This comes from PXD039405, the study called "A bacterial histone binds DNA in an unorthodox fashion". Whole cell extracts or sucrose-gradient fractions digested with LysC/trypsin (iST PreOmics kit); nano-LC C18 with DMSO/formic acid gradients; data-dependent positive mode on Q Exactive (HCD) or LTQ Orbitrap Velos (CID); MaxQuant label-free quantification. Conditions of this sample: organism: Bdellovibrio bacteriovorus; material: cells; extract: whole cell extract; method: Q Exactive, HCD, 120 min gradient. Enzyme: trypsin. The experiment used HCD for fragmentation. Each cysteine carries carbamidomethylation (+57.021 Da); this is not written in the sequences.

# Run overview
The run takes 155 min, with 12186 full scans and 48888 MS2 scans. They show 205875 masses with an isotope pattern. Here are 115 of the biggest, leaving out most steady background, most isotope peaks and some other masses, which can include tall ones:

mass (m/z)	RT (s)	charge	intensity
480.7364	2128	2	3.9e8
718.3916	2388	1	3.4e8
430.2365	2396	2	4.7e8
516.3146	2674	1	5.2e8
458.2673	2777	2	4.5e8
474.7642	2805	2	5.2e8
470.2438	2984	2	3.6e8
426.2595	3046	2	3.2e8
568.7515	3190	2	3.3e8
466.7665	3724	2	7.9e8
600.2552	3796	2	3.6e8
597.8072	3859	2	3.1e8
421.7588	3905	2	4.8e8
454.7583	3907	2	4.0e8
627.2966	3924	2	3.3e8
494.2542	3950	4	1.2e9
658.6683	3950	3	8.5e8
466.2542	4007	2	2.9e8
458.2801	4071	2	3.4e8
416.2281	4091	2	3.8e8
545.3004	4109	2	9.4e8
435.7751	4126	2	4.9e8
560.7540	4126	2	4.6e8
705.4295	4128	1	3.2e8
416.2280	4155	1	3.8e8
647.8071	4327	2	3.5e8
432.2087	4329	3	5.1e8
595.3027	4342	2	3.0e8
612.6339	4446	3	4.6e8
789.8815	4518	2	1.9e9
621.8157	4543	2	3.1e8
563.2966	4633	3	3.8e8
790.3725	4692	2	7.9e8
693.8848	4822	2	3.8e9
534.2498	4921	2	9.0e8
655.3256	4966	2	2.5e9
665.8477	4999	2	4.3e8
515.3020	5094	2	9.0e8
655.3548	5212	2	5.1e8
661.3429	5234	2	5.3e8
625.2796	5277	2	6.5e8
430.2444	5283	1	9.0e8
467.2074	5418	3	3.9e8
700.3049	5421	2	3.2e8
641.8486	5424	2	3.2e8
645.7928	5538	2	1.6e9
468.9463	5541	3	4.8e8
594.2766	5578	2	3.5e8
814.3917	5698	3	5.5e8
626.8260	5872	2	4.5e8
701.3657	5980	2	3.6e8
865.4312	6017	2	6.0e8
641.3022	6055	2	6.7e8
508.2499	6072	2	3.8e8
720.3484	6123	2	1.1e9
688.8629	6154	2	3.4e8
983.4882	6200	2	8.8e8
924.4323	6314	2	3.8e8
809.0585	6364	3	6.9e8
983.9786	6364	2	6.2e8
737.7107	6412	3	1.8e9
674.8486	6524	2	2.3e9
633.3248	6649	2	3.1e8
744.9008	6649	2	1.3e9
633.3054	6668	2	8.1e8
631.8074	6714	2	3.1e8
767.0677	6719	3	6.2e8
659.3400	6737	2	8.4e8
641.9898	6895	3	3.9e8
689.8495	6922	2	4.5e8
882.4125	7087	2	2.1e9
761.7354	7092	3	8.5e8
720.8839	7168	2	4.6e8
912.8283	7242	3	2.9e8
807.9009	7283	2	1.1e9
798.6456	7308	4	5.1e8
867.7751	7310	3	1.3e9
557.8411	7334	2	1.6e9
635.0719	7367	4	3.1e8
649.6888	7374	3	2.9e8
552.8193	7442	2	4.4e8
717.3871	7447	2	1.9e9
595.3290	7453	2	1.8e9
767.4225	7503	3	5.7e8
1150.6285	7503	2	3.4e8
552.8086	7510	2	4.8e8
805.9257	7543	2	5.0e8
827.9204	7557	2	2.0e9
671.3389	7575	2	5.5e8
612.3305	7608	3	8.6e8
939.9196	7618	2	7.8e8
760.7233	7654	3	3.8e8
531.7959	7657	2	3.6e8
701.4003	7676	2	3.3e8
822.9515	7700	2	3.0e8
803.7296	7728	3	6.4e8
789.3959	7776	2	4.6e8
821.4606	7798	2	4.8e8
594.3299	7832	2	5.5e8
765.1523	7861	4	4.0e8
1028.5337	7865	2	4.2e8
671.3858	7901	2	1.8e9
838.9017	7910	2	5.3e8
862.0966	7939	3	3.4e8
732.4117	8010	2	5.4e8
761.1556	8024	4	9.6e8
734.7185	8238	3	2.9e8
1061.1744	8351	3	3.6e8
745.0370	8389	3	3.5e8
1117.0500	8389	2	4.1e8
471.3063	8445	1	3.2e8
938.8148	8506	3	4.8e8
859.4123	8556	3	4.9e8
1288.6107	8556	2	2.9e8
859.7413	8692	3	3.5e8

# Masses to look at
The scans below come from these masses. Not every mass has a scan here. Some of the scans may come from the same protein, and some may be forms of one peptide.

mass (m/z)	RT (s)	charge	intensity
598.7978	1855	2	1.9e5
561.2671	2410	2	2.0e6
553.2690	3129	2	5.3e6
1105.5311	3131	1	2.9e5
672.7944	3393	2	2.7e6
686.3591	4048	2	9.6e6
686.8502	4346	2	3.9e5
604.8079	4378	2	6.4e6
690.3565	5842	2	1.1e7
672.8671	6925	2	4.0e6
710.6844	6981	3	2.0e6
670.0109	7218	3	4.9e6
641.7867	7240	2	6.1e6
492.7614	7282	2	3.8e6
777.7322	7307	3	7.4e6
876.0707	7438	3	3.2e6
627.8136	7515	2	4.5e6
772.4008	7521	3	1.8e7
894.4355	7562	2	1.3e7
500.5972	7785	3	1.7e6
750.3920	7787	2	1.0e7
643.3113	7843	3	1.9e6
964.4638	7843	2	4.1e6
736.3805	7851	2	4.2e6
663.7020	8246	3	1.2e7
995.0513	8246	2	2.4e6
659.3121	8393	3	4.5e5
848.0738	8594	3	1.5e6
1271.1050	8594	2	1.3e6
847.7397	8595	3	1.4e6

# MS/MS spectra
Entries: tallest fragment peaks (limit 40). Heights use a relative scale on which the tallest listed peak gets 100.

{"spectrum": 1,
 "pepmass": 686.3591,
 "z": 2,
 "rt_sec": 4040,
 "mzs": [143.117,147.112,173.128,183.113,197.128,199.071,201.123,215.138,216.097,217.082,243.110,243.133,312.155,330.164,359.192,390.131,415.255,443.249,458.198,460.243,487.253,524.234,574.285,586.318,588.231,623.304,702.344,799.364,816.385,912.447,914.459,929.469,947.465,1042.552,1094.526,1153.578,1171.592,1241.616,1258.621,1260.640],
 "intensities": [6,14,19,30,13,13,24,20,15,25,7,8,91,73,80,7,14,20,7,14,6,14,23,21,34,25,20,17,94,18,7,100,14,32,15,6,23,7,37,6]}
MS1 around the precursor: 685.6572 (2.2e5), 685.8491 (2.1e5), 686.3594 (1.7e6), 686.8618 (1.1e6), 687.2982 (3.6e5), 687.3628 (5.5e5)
Peak labels: 147.112 = y1, 173.128 = a2, 183.113 = b2-H2O, 199.071 = int SE-H2O, 201.123 = b2, 215.138 = int EI-CO, 216.097 = int NT, 217.082 = int SE, 243.110 = int NQ, 243.133 = int EI, 312.155 = b3-H2O, 330.164 = b3, 359.192 = y3, 415.255 = a4, 443.249 = b4, 458.198 = int NQNT, 460.243 = y4, 574.285 = y5, 702.344 = y6, 799.364 = y7-NH3, 816.385 = y7, 912.447 = y8-NH3, 929.469 = y8, 1042.552 = y9, 1153.578 = y10-H2O, 1171.592 = y10, 1258.621 = y11
Potential peptides:
1. ISEILNQNTPDK [99%]
From: Protein phosphatase (Bd0397, Q6MQR3)

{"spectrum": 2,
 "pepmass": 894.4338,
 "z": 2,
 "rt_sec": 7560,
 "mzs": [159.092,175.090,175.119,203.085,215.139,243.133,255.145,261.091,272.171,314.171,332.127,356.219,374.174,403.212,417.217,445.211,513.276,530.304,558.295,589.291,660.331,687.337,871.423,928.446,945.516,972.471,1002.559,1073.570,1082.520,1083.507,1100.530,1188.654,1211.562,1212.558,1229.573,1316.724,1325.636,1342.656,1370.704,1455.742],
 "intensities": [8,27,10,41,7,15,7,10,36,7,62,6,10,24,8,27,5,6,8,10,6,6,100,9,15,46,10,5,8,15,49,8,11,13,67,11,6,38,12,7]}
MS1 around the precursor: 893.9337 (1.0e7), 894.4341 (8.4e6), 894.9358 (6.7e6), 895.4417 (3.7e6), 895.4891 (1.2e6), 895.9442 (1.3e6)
Peak labels: none made
Potential peptides: no peptide assigned

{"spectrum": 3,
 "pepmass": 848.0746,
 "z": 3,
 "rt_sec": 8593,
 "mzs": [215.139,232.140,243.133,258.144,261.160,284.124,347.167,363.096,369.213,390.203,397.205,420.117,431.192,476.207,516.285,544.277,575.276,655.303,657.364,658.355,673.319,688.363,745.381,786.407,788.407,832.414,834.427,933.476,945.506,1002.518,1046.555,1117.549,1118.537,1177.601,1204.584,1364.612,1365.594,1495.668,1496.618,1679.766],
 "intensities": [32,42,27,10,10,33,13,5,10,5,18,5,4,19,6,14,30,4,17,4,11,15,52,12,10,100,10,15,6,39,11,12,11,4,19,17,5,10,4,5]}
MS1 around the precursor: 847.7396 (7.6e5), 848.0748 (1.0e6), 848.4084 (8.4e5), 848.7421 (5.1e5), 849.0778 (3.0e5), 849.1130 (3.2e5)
Peak labels: 215.139 = a2, 232.140 = y2, 243.133 = b2, 258.144 = int GLS, 261.160 = int IF, 284.124 = int PGE, 347.167 = y3, 363.096 = int CSD, 390.203 = b3, 420.117 = int CSDG, 431.192 = int FPGE, 476.207 = y4, 516.285 = a5, 544.277 = b5, 575.276 = y5, 655.303 = b6-H2O, 657.364 = int PGEIFL, 673.319 = b6, 688.363 = y6, 745.381 = y7, 786.407 = b7, 832.414 = y8, 933.476 = b8, 945.506 = y9, 1002.518 = y10, 1046.555 = b9, 1117.549 = y11, 1177.601 = b10, 1204.584 = y12, 1364.612 = y13, 1495.668 = y14
Potential peptides:
1. EIFPGEIFLMCSDGLSGLVEDGR as its M+1 isotope [99%]
From: Protein phosphatase (Bd0397, Q6MQR3)

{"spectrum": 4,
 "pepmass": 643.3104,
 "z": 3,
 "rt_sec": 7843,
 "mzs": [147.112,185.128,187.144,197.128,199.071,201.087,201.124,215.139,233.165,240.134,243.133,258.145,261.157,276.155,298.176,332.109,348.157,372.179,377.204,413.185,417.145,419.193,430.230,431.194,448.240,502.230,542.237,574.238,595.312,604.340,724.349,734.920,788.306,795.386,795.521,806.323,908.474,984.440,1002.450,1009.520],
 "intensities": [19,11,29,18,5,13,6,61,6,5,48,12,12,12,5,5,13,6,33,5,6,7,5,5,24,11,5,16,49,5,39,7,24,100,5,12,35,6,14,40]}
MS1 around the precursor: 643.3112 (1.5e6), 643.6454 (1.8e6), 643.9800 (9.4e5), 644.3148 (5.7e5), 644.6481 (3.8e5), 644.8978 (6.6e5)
Peak labels: 147.112 = y1, 185.128 = int LA, 201.087 = int AE, 215.139 = a2, 243.133 = b2, 258.145 = y2-H2O, 276.155 = y2, 332.109 = int ESD, 348.157 = int AEF, 372.179 = b3, 377.204 = y3, 419.193 = int AEFA, 430.230 = y4-H2O, 448.240 = y4, 574.238 = b5, 595.312 = y5, 724.349 = y6, 788.306 = b7-H2O, 795.386 = y7, 806.323 = b7, 908.474 = y8, 1002.450 = b9-H2O, 1009.520 = y9
Potential peptides:
1. LEESDMTLTLAEFATEK [99%]
From: Transporter (Bd3770, Q6MGZ4)

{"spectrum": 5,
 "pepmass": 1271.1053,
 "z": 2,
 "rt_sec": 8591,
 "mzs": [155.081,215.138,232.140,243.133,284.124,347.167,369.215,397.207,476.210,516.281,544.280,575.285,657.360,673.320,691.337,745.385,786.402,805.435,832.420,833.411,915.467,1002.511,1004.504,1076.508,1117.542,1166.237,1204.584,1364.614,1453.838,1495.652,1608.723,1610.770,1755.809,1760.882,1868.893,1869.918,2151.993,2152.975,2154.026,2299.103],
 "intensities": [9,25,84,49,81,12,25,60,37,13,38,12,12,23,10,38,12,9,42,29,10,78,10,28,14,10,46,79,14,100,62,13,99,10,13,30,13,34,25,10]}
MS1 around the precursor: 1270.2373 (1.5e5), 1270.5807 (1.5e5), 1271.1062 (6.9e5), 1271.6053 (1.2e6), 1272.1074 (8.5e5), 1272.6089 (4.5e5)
Peak labels: 155.081 = int PG, 215.138 = a2, 232.140 = y2, 243.133 = b2, 284.124 = int PGE, 347.167 = y3, 397.207 = int PGEI, 476.210 = y4, 516.281 = a5, 544.280 = b5, 575.285 = y5, 657.360 = int PGEIFL, 673.320 = b6, 745.385 = y7, 786.402 = b7, 832.420 = y8, 915.467 = b8-H2O, 1002.511 = y10, 1076.508 = y20 2+, 1117.542 = y11, 1204.584 = y12, 1364.614 = y13, 1495.652 = y14, 1608.723 = y15, 1755.809 = y16, 1868.893 = y17, 2151.993 = y20, 2299.103 = y21
Potential peptides:
1. EIFPGEIFLMCSDGLSGLVEDGR [99%]
From: Protein phosphatase (Bd0397, Q6MQR3)

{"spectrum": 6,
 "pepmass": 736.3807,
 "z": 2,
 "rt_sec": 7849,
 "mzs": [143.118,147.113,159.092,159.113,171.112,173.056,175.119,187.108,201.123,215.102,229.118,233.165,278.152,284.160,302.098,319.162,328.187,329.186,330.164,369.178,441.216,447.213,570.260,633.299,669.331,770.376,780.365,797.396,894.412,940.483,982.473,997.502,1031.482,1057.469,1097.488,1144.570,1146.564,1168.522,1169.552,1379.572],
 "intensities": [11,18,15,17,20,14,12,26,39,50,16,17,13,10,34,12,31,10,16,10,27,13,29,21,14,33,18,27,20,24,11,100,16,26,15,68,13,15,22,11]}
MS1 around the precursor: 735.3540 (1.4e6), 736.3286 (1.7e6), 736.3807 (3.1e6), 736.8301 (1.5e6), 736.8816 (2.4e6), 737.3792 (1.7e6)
Peak labels: 143.118 = int GL-CO, 147.113 = y1, 171.112 = int GL, 187.108 = a2, 201.123 = int TV, 215.102 = b2, 229.118 = int DI, 278.152 = y2, 328.187 = b3, 330.164 = int TVE, 441.216 = y3, 570.260 = y4, 669.331 = y5, 770.376 = y6, 940.483 = y8, 997.502 = y9, 1144.570 = y10
Potential peptides:
1. VDIFGGLTVEYMK [99%]
From: Phosphopantetheine adenylyltransferase (coaD, Q6MQ60)

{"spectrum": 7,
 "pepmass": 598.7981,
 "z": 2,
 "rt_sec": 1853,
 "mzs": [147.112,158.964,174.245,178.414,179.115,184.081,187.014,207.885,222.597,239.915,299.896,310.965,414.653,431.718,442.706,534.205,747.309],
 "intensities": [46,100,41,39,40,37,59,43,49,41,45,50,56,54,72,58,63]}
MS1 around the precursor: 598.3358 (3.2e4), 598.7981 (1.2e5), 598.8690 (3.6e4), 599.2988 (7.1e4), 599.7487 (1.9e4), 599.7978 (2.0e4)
Peak labels: none made
Potential peptides: no peptide assigned

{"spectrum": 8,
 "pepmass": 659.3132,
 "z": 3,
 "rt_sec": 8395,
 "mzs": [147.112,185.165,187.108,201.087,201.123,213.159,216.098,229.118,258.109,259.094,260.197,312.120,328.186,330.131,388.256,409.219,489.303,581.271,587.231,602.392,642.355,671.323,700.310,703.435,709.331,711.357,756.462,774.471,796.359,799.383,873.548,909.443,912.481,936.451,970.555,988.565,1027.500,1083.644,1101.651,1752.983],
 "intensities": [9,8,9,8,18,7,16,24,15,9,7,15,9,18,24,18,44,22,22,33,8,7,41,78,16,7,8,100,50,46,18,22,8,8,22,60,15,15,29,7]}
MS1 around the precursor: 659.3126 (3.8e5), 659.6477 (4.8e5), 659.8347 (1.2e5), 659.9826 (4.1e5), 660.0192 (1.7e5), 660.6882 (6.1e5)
Peak labels: 216.098 = b2, 409.219 = y3, 581.271 = y5, 642.355 = b6, 709.331 = y6, 796.359 = y7, 909.443 = y8, 936.451 = b8
Potential peptides:
1. TNLLEAMYMISQGDSFR [99%]
From: DNA replication and repair protein RecF (recF, Q6MRR9)

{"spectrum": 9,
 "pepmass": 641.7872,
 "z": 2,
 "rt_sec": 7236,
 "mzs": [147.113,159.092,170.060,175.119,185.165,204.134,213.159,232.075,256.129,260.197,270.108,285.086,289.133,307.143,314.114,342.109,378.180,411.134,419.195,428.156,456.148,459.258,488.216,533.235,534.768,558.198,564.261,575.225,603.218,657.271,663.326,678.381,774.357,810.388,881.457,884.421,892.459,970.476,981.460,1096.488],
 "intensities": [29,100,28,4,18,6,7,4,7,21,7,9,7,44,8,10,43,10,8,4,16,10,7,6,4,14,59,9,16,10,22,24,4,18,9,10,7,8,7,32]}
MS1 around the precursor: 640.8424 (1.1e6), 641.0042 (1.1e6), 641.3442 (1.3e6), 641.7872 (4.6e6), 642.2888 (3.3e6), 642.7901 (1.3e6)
Peak labels: 147.113 = y1, 204.134 = y2, 981.460 = y9, 1096.488 = y10
Potential peptides:
1. ADDMVVVDM[+15.9949]SGK [25%]
2. ADDM[+15.9949]VVVDMSGK [15%]
The doubt is over which residue is modified.
From: L-ribulose-5-phosphate 4-epimerase UlaF (ulaF, Q8XDI4, Escherichia coli), if the peptide is right

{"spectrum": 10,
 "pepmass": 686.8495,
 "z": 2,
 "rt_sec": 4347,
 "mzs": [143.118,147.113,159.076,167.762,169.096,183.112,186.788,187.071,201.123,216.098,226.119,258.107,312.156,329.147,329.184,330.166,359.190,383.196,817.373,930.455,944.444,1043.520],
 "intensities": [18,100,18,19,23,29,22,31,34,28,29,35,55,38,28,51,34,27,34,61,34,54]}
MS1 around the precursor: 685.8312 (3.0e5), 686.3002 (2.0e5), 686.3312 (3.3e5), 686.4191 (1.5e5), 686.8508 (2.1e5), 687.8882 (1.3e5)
Peak labels: 147.113 = y1, 183.112 = b2-H2O, 201.123 = b2, 216.098 = int NT, 312.156 = b3-H2O, 330.166 = b3, 359.190 = y3, 817.373 = y7, 930.455 = y8, 1043.520 = y9
Potential peptides:
1. ISEILN[+0.9840]QNTPDK [50%]
2. ISEILNQN[+0.9840]TPDK [40%]
3. ISEILNQ[+0.9840]NTPDK [10%]
The doubt is over which residue is modified.
From: Protein phosphatase (Bd0397, Q6MQR3)

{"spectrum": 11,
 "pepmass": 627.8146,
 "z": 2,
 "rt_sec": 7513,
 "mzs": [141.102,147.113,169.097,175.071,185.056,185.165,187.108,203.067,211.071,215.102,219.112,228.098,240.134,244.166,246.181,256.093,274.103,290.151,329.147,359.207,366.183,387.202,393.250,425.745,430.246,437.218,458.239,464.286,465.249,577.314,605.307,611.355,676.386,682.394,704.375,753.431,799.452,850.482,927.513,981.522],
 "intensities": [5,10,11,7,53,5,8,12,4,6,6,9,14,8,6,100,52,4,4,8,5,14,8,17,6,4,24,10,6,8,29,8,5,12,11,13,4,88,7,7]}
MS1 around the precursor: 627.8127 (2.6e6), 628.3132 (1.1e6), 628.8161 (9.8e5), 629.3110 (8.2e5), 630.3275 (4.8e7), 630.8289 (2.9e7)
Peak labels: 141.102 = int PA-CO, 147.113 = y1, 169.097 = int PA, 175.071 = a2, 185.056 = b2-H2O, 203.067 = b2, 219.112 = int AF, 240.134 = int PAA, 246.181 = y2, 256.093 = b3-H2O, 274.103 = b3, 290.151 = int AAF, 366.183 = int FAF, 387.202 = int PAAF, 393.250 = y3, 425.745 = y8 2+, 437.218 = int AFAF, 458.239 = int PAAFA, 464.286 = y4, 465.249 = int FAFV, 605.307 = int PAAFAF, 611.355 = y5, 682.394 = y6, 753.431 = y7, 850.482 = y8, 981.522 = y9
Potential peptides:
1. DSAMPAAFAFVK [99%]
From: Transporter (Bd3770, Q6MGZ4)

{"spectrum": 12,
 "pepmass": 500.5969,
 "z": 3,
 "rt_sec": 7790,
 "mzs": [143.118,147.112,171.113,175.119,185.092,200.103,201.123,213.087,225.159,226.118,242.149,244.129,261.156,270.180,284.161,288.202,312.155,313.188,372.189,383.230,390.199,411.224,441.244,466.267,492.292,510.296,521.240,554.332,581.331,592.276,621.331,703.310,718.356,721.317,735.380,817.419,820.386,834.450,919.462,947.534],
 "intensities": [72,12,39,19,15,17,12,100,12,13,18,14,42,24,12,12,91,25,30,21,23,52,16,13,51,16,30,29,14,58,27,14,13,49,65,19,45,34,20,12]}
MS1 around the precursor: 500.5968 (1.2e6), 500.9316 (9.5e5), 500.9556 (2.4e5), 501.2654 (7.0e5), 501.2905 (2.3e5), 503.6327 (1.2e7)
Peak labels: 143.118 = a2, 147.112 = y1, 171.113 = b2, 185.092 = int PD-CO, 213.087 = int PD, 244.129 = y2-NH3, 261.156 = y2, 270.180 = b3, 312.155 = int VPD, 372.189 = y3-H2O, 390.199 = y3, 411.224 = int VPDV, 521.240 = y4, 581.331 = b6, 592.276 = y5, 703.310 = y6-H2O, 721.317 = y6, 820.386 = y7, 919.462 = y8
Potential peptides:
1. GLVPDVVVEAMENK [99%]
From: Phosphopantetheine adenylyltransferase (coaD, Q6MQ60)
Probable co-eluting peptide: AGIAQILVNEGFIR, charge 3, m/z 500.96; its peaks: 175.119 = y1, 242.149 = b3, 288.202 = y2, 313.188 = b4, 441.244 = b5, 492.292 = y4, 554.332 = b6, 621.331 = y5, 735.380 = y6, 834.450 = y7, 947.534 = y8

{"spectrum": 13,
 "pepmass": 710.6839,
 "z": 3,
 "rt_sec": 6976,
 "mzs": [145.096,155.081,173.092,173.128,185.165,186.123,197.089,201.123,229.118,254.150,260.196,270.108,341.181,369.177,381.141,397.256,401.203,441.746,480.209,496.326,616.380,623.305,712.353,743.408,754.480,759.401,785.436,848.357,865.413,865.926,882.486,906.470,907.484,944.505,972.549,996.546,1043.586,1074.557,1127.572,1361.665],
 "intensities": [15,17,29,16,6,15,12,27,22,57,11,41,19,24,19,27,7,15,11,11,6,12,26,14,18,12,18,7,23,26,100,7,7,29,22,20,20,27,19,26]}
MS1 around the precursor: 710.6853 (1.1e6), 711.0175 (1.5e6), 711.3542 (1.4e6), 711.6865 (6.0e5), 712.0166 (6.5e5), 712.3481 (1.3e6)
Peak labels: 145.096 = a2, 155.081 = b2-H2O, 173.092 = b2, 173.128 = int TV-CO, 201.123 = int TV, 229.118 = int VE, 254.150 = b3-H2O, 260.196 = y2, 270.108 = int PGD, 369.177 = int PGDV, 397.256 = y3, 401.203 = b4, 441.746 = y8 2+, 496.326 = y4, 785.436 = y7, 865.413 = y16 2+, 882.486 = y8, 1127.572 = y10, 1361.665 = y12
Potential peptides:
1. ATVEPGDVSFMNPGTMVHLK [99%]
From: Transporter (Bd3770, Q6MGZ4)

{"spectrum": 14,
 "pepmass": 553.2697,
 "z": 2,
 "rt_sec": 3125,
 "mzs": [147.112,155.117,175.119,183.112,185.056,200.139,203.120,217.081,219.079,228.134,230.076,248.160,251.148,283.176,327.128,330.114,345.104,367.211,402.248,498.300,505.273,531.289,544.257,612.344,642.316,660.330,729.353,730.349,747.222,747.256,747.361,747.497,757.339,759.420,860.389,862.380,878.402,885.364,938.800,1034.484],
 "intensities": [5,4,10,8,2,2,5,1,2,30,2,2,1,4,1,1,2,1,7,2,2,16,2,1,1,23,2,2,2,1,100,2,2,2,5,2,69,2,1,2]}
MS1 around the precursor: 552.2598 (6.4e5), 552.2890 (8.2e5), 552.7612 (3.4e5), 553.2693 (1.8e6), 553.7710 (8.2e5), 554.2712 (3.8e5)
Peak labels: 175.119 = y1, 200.139 = a3, 217.081 = int SE, 219.079 = int MS, 228.134 = b3, 402.248 = y3, 531.289 = y4, 544.257 = precursor-H2O 2+, 642.316 = y5-H2O, 660.330 = y5, 729.353 = y6-H2O, 747.361 = y6, 860.389 = y7-H2O, 878.402 = y7, 1034.484 = y9
Potential peptides:
1. AGVMSEEQVR [99%]
From: Protein phosphatase (Bd0397, Q6MQR3)

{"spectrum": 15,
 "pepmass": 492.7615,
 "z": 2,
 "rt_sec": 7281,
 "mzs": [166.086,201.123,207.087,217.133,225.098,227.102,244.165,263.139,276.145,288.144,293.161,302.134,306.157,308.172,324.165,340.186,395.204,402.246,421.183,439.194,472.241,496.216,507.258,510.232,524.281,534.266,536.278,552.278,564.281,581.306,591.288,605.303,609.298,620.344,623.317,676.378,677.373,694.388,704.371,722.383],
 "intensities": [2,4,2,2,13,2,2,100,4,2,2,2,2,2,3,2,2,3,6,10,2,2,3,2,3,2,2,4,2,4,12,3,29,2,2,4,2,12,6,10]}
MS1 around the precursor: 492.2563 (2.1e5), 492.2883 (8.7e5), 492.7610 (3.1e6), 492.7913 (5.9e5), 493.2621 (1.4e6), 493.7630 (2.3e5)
Peak labels: 166.086 = y1, 207.087 = b2-H2O, 225.098 = b2, 263.139 = y2, 302.134 = int SVD, 306.157 = b3-H2O, 324.165 = b3, 421.183 = b4-H2O, 439.194 = b4, 524.281 = a5, 534.266 = b5-H2O, 552.278 = b5, 581.306 = a6, 591.288 = b6-H2O, 609.298 = b6, 694.388 = a7, 704.371 = b7-H2O, 722.383 = b7
Potential peptides:
1. HSVDLGIPF [99%]
From: Transporter (Bd3770, Q6MGZ4)

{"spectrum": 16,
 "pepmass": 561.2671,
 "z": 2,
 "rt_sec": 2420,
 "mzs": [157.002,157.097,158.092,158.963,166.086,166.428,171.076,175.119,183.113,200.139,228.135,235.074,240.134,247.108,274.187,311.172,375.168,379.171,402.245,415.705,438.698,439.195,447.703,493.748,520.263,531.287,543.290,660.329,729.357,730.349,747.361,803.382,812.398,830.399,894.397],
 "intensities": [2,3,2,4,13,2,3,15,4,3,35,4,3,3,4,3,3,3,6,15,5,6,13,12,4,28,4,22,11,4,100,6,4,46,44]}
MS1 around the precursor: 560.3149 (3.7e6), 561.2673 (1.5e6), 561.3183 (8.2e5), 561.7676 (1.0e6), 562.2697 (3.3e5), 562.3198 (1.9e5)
Against scan 14, this peptide measures about 15.99 Da heavier. Recurring here: that scan's b3, y1, y3, y4, y5 and y6. Shifted by that mass: scan 14's y7 to 894.397.
Peak labels: 157.097 = int GV, 158.092 = y1-NH3, 175.119 = y1, 200.139 = a3, 228.135 = b3, 235.074 = int M[+15.9949]S, 274.187 = y2, 311.172 = b4-CH4SO, 375.168 = b4, 402.245 = y3, 415.705 = y7-CH4SO 2+, 438.698 = y7-H2O 2+, 447.703 = y7 2+, 531.287 = y4, 660.329 = y5, 729.357 = y6-H2O, 747.361 = y6, 830.399 = y7-CH4SO, 894.397 = y7
Potential peptides:
1. AGVM[+15.9949]SEEQVR [99%]
From: Protein phosphatase (Bd0397, Q6MQR3)

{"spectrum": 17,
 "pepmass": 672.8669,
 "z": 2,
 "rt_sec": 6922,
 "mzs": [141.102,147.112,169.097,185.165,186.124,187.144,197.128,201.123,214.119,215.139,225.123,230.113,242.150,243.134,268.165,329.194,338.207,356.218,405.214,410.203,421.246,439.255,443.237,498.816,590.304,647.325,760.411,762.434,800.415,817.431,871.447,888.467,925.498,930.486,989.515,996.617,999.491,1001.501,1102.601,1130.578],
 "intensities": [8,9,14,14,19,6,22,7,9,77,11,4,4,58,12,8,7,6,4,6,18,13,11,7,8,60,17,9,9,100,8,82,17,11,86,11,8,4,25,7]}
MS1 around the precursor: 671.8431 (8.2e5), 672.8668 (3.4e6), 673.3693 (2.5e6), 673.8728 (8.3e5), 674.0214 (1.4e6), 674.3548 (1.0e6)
Peak labels: 215.139 = a2, 225.123 = b2-H2O, 230.113 = int TAG, 242.150 = int AGL, 243.134 = b2, 329.194 = y3, 338.207 = b3-H2O, 356.218 = b3, 439.255 = b4-H2O, 443.237 = y4, 590.304 = y5, 647.325 = y6, 760.411 = y7, 817.431 = y8, 871.447 = y9-NH3, 888.467 = y9, 989.515 = y10, 1102.601 = y11
Potential peptides:
1. ELLTAGLGFNGPR [99%]
From: Transporter (Bd3770, Q6MGZ4)

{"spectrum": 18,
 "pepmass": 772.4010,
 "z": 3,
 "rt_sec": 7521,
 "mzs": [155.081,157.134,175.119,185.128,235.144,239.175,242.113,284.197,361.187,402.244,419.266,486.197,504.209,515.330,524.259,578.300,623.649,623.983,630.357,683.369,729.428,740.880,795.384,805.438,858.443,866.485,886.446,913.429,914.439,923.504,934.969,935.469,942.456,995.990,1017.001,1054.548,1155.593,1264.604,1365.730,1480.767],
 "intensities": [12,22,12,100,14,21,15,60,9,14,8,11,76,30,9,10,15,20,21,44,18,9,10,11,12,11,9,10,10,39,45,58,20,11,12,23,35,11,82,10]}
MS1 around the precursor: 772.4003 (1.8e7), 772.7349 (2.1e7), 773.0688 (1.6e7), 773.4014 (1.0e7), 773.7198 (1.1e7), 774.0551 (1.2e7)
Peak labels: 155.081 = int PG, 157.134 = a2, 175.119 = y1, 185.128 = b2, 242.113 = int PGS, 284.197 = b3, 402.244 = y3, 504.209 = int PGSFD, 515.330 = y4, 578.300 = y10 2+, 630.357 = y5, 683.369 = y12 2+, 729.428 = y6, 740.880 = y13 2+, 866.485 = y7, 886.446 = y16 2+, 923.504 = y8, 934.969 = y17 2+, 935.469 = y17 2+ iso1, 1054.548 = y9, 1155.593 = y10, 1365.730 = y12, 1480.767 = y13
Potential peptides:
1. IAVYPGSFDPITMGHVDIINR [99%]
From: Phosphopantetheine adenylyltransferase (coaD, Q6MQ60)

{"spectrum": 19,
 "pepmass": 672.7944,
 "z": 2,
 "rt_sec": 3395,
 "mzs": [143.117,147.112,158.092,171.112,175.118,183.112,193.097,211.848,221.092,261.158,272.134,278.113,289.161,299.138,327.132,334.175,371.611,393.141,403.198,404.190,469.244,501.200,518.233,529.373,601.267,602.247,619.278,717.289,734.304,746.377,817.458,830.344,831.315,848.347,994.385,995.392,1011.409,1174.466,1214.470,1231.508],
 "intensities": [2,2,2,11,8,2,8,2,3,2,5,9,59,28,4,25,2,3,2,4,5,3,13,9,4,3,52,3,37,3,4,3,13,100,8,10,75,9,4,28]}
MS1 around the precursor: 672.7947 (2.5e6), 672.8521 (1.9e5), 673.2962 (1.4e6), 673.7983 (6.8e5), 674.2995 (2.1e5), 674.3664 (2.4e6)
Peak labels: 143.117 = a2, 158.092 = y1-NH3, 171.112 = b2, 175.118 = y1, 193.097 = int GY-CO, 221.092 = int GY, 272.134 = y2-NH3, 278.113 = int YN, 289.161 = y2, 299.138 = int YY-CO, 327.132 = int YY, 334.175 = b3, 393.141 = int YND, 404.190 = y3, 501.200 = y4-NH3, 518.233 = y4, 601.267 = y5-H2O, 602.247 = y5-NH3, 619.278 = y5, 734.304 = y6, 830.344 = y7-H2O, 831.315 = y7-NH3, 848.347 = y7, 994.385 = y8-NH3, 995.392 = y8-NH3 iso1, 1011.409 = y8, 1174.466 = y9, 1214.470 = y10-NH3
Potential peptides:
1. LGYYNDTNDNR [99%]
From: Transporter (Bd3770, Q6MGZ4)

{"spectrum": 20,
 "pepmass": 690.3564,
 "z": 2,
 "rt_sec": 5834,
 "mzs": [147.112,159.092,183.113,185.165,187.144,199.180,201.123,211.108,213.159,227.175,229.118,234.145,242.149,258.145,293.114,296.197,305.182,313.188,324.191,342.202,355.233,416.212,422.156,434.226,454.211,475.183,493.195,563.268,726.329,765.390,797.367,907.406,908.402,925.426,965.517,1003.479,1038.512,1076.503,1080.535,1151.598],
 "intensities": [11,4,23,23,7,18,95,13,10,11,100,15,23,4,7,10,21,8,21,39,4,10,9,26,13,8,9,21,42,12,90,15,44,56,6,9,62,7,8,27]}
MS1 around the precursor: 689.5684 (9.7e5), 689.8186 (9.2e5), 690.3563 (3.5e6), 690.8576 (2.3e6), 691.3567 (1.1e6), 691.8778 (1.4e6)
Peak labels: 147.112 = y1, 185.165 = int VI-CO, 199.180 = int IL-CO, 201.123 = a2, 211.108 = b2-H2O, 213.159 = int VI, 227.175 = int IL, 229.118 = b2, 234.145 = y2, 242.149 = int LQ, 293.114 = int YE, 305.182 = y3, 313.188 = int LQA, 324.191 = b3-H2O, 342.202 = b3, 355.233 = int ILQ, 416.212 = y4-H2O, 422.156 = int YEE, 434.226 = y4, 454.211 = y8-H2O 2+, 493.195 = int AYEE, 563.268 = y5, 726.329 = y6, 797.367 = y7, 908.402 = y8-NH3, 925.426 = y8, 1038.512 = y9, 1151.598 = y10
Potential peptides:
1. EVILQAYEEASK [99%]
From: Protein phosphatase (Bd0397, Q6MQR3)

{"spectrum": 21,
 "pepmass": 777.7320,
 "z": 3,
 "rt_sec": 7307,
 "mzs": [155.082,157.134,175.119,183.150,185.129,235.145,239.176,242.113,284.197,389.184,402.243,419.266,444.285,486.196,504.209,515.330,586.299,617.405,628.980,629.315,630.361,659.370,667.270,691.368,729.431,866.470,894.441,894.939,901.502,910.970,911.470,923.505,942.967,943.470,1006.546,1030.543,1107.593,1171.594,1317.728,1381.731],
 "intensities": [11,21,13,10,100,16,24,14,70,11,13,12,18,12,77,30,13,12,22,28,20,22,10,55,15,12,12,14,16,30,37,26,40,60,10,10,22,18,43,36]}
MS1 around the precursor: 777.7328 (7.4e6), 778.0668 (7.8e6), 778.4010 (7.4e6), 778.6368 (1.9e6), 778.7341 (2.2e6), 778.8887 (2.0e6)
Against scan 18, this peptide measures about 15.99 Da heavier. Shared peaks include scan 18's b2, b3, y1, y3, y4, y5, y6 and y8. Shifted by that mass, divided by the ion's charge: scan 18's y10 to 1171.594, y10 2+ to 586.299, y12 to 1381.731, y12 2+ to 691.368, y16 2+ to 894.441.
Peak labels: 155.082 = int PG, 157.134 = a2, 175.119 = y1, 185.129 = b2, 242.113 = int PGS, 284.197 = b3, 389.184 = int PGSF, 402.243 = y3, 504.209 = int PGSFD, 515.330 = y4, 586.299 = y10 2+, 630.361 = y5, 659.370 = y12-CH4SO 2+, 691.368 = y12 2+, 729.431 = y6, 894.441 = y16 2+, 894.939 = y16 2+ iso1, 910.970 = y17-CH4SO 2+, 911.470 = y17-CH4SO 2+ iso1, 923.505 = y8, 942.967 = y17 2+, 943.470 = y17 2+ iso1, 1006.546 = y9-CH4SO, 1107.593 = y10-CH4SO, 1171.594 = y10, 1317.728 = y12-CH4SO, 1381.731 = y12
Potential peptides:
1. IAVYPGSFDPITM[+15.9949]GHVDIINR [99%]
From: Phosphopantetheine adenylyltransferase (coaD, Q6MQ60)

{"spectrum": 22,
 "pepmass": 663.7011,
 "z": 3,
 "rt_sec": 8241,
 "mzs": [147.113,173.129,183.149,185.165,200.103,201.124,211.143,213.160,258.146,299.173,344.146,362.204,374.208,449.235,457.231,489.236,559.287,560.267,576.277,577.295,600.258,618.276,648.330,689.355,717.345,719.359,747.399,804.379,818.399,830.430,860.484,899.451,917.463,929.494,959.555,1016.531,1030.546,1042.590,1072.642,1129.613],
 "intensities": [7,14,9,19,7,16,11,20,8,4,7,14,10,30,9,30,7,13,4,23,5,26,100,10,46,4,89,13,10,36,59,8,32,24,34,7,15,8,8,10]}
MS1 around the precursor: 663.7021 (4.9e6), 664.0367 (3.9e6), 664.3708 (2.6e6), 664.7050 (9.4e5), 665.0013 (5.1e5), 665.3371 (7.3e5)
Peak labels: 147.113 = y1, 173.129 = a2, 183.149 = int PL-CO, 185.165 = int VI-CO, 200.103 = int AQ, 201.124 = b2, 211.143 = int PL, 213.160 = int VI, 258.146 = y2-NH3, 299.173 = int VAQ, 344.146 = int DEV, 362.204 = y3, 374.208 = y7 2+, 449.235 = y4, 457.231 = int DEVI, 489.236 = int PLYD, 559.287 = y5-H2O, 560.267 = y5-NH3, 577.295 = y5, 618.276 = int PLYDE, 648.330 = y6, 689.355 = b6, 717.345 = int PLYDEV, 747.399 = y7, 818.399 = b7, 860.484 = y8, 899.451 = b8-H2O, 917.463 = b8, 929.494 = y17-H2O 2+, 959.555 = y9, 1030.546 = b9, 1072.642 = y10, 1129.613 = b10
Potential peptides:
1. ISPLYDEVIVLVAQSSQK [99%]
From: Phosphopantetheine adenylyltransferase (coaD, Q6MQ60)

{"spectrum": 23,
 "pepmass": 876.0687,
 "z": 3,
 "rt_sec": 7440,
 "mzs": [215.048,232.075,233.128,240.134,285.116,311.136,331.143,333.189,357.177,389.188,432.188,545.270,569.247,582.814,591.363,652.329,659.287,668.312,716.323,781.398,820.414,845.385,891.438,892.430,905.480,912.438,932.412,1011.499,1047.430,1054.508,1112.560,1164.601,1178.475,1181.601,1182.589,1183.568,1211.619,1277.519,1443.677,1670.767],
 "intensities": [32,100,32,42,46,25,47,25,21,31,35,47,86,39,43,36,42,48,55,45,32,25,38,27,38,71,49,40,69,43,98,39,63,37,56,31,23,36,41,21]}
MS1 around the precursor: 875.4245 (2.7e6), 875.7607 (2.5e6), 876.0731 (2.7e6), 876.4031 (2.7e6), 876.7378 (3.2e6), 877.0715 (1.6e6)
Peak labels: 232.075 = b2, 285.116 = y2, 331.143 = b3, 357.177 = int VEQ, 432.188 = y3, 569.247 = y4, 659.287 = b6, 668.312 = y5, 781.398 = y6, 912.438 = y7, 1011.499 = y8, 1112.560 = y9, 1211.619 = y10
Potential peptides:
1. ACVEQALANGGDDNVTVMLVHFHE [99%]
From: Protein phosphatase (Bd0397, Q6MQR3)

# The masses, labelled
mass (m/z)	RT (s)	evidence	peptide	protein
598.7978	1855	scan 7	unknown	-
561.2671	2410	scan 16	AGVM[+15.9949]SEEQVR	Protein phosphatase (Q6MQR3)
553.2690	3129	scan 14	AGVMSEEQVR	Protein phosphatase (Q6MQR3)
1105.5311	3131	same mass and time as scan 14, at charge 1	AGVMSEEQVR	Protein phosphatase (Q6MQR3)
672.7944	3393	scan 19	LGYYNDTNDNR	Transporter (Q6MGZ4)
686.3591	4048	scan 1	ISEILNQNTPDK	Protein phosphatase (Q6MQR3)
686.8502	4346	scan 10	ISEILN[+0.9840]QNTPDK (site uncertain)	Protein phosphatase (Q6MQR3)
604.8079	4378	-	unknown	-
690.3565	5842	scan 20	EVILQAYEEASK	Protein phosphatase (Q6MQR3)
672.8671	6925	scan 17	ELLTAGLGFNGPR	Transporter (Q6MGZ4)
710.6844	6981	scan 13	ATVEPGDVSFMNPGTMVHLK	Transporter (Q6MGZ4)
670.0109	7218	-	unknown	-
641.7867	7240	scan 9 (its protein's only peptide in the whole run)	ADDMVVVDM[+15.9949]SGK (only a guess)	ulaF, if the peptide is right (rests on one peptide)
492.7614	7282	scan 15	HSVDLGIPF	Transporter (Q6MGZ4)
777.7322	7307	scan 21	IAVYPGSFDPITM[+15.9949]GHVDIINR	coaD
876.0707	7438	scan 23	ACVEQALANGGDDNVTVMLVHFHE	Protein phosphatase (Q6MQR3)
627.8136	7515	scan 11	DSAMPAAFAFVK	Transporter (Q6MGZ4)
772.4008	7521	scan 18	IAVYPGSFDPITMGHVDIINR	coaD
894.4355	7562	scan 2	unknown	-
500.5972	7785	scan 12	GLVPDVVVEAMENK	coaD
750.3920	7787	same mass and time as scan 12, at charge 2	GLVPDVVVEAMENK	coaD
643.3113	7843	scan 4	LEESDMTLTLAEFATEK	Transporter (Q6MGZ4)
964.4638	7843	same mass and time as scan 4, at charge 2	LEESDMTLTLAEFATEK	Transporter (Q6MGZ4)
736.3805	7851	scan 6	VDIFGGLTVEYMK	coaD
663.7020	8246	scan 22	ISPLYDEVIVLVAQSSQK	coaD
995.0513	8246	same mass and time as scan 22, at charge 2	ISPLYDEVIVLVAQSSQK	coaD
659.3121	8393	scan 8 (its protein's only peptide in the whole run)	TNLLEAMYMISQGDSFR	recF (rests on one peptide)
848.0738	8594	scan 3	EIFPGEIFLMCSDGLSGLVEDGR as its M+1 isotope	Protein phosphatase (Q6MQR3)
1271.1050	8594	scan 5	EIFPGEIFLMCSDGLSGLVEDGR	Protein phosphatase (Q6MQR3)
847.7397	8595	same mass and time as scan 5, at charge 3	EIFPGEIFLMCSDGLSGLVEDGR	Protein phosphatase (Q6MQR3)

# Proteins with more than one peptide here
- Scans 1, 3, 5, 10, 14, 16, 20 and 23: 5 peptides of Protein phosphatase (Bd0397, Q6MQR3). These scans cover residues 83-94, 158-167, 193-227 and 231-254 of its 254 residues.
- Scans 4, 11, 13, 15, 17 and 19: 6 peptides of Transporter (Bd3770, Q6MGZ4). These scans cover residues 44-63, 86-97, 107-123, 225-248 and 267-275 of its 275 residues.
- Scans 6, 12, 18, 21 and 22: 4 peptides of Phosphopantetheine adenylyltransferase (coaD, Q6MQ60). These scans cover residues 4-42, 67-79 and 144-157 of its 160 residues.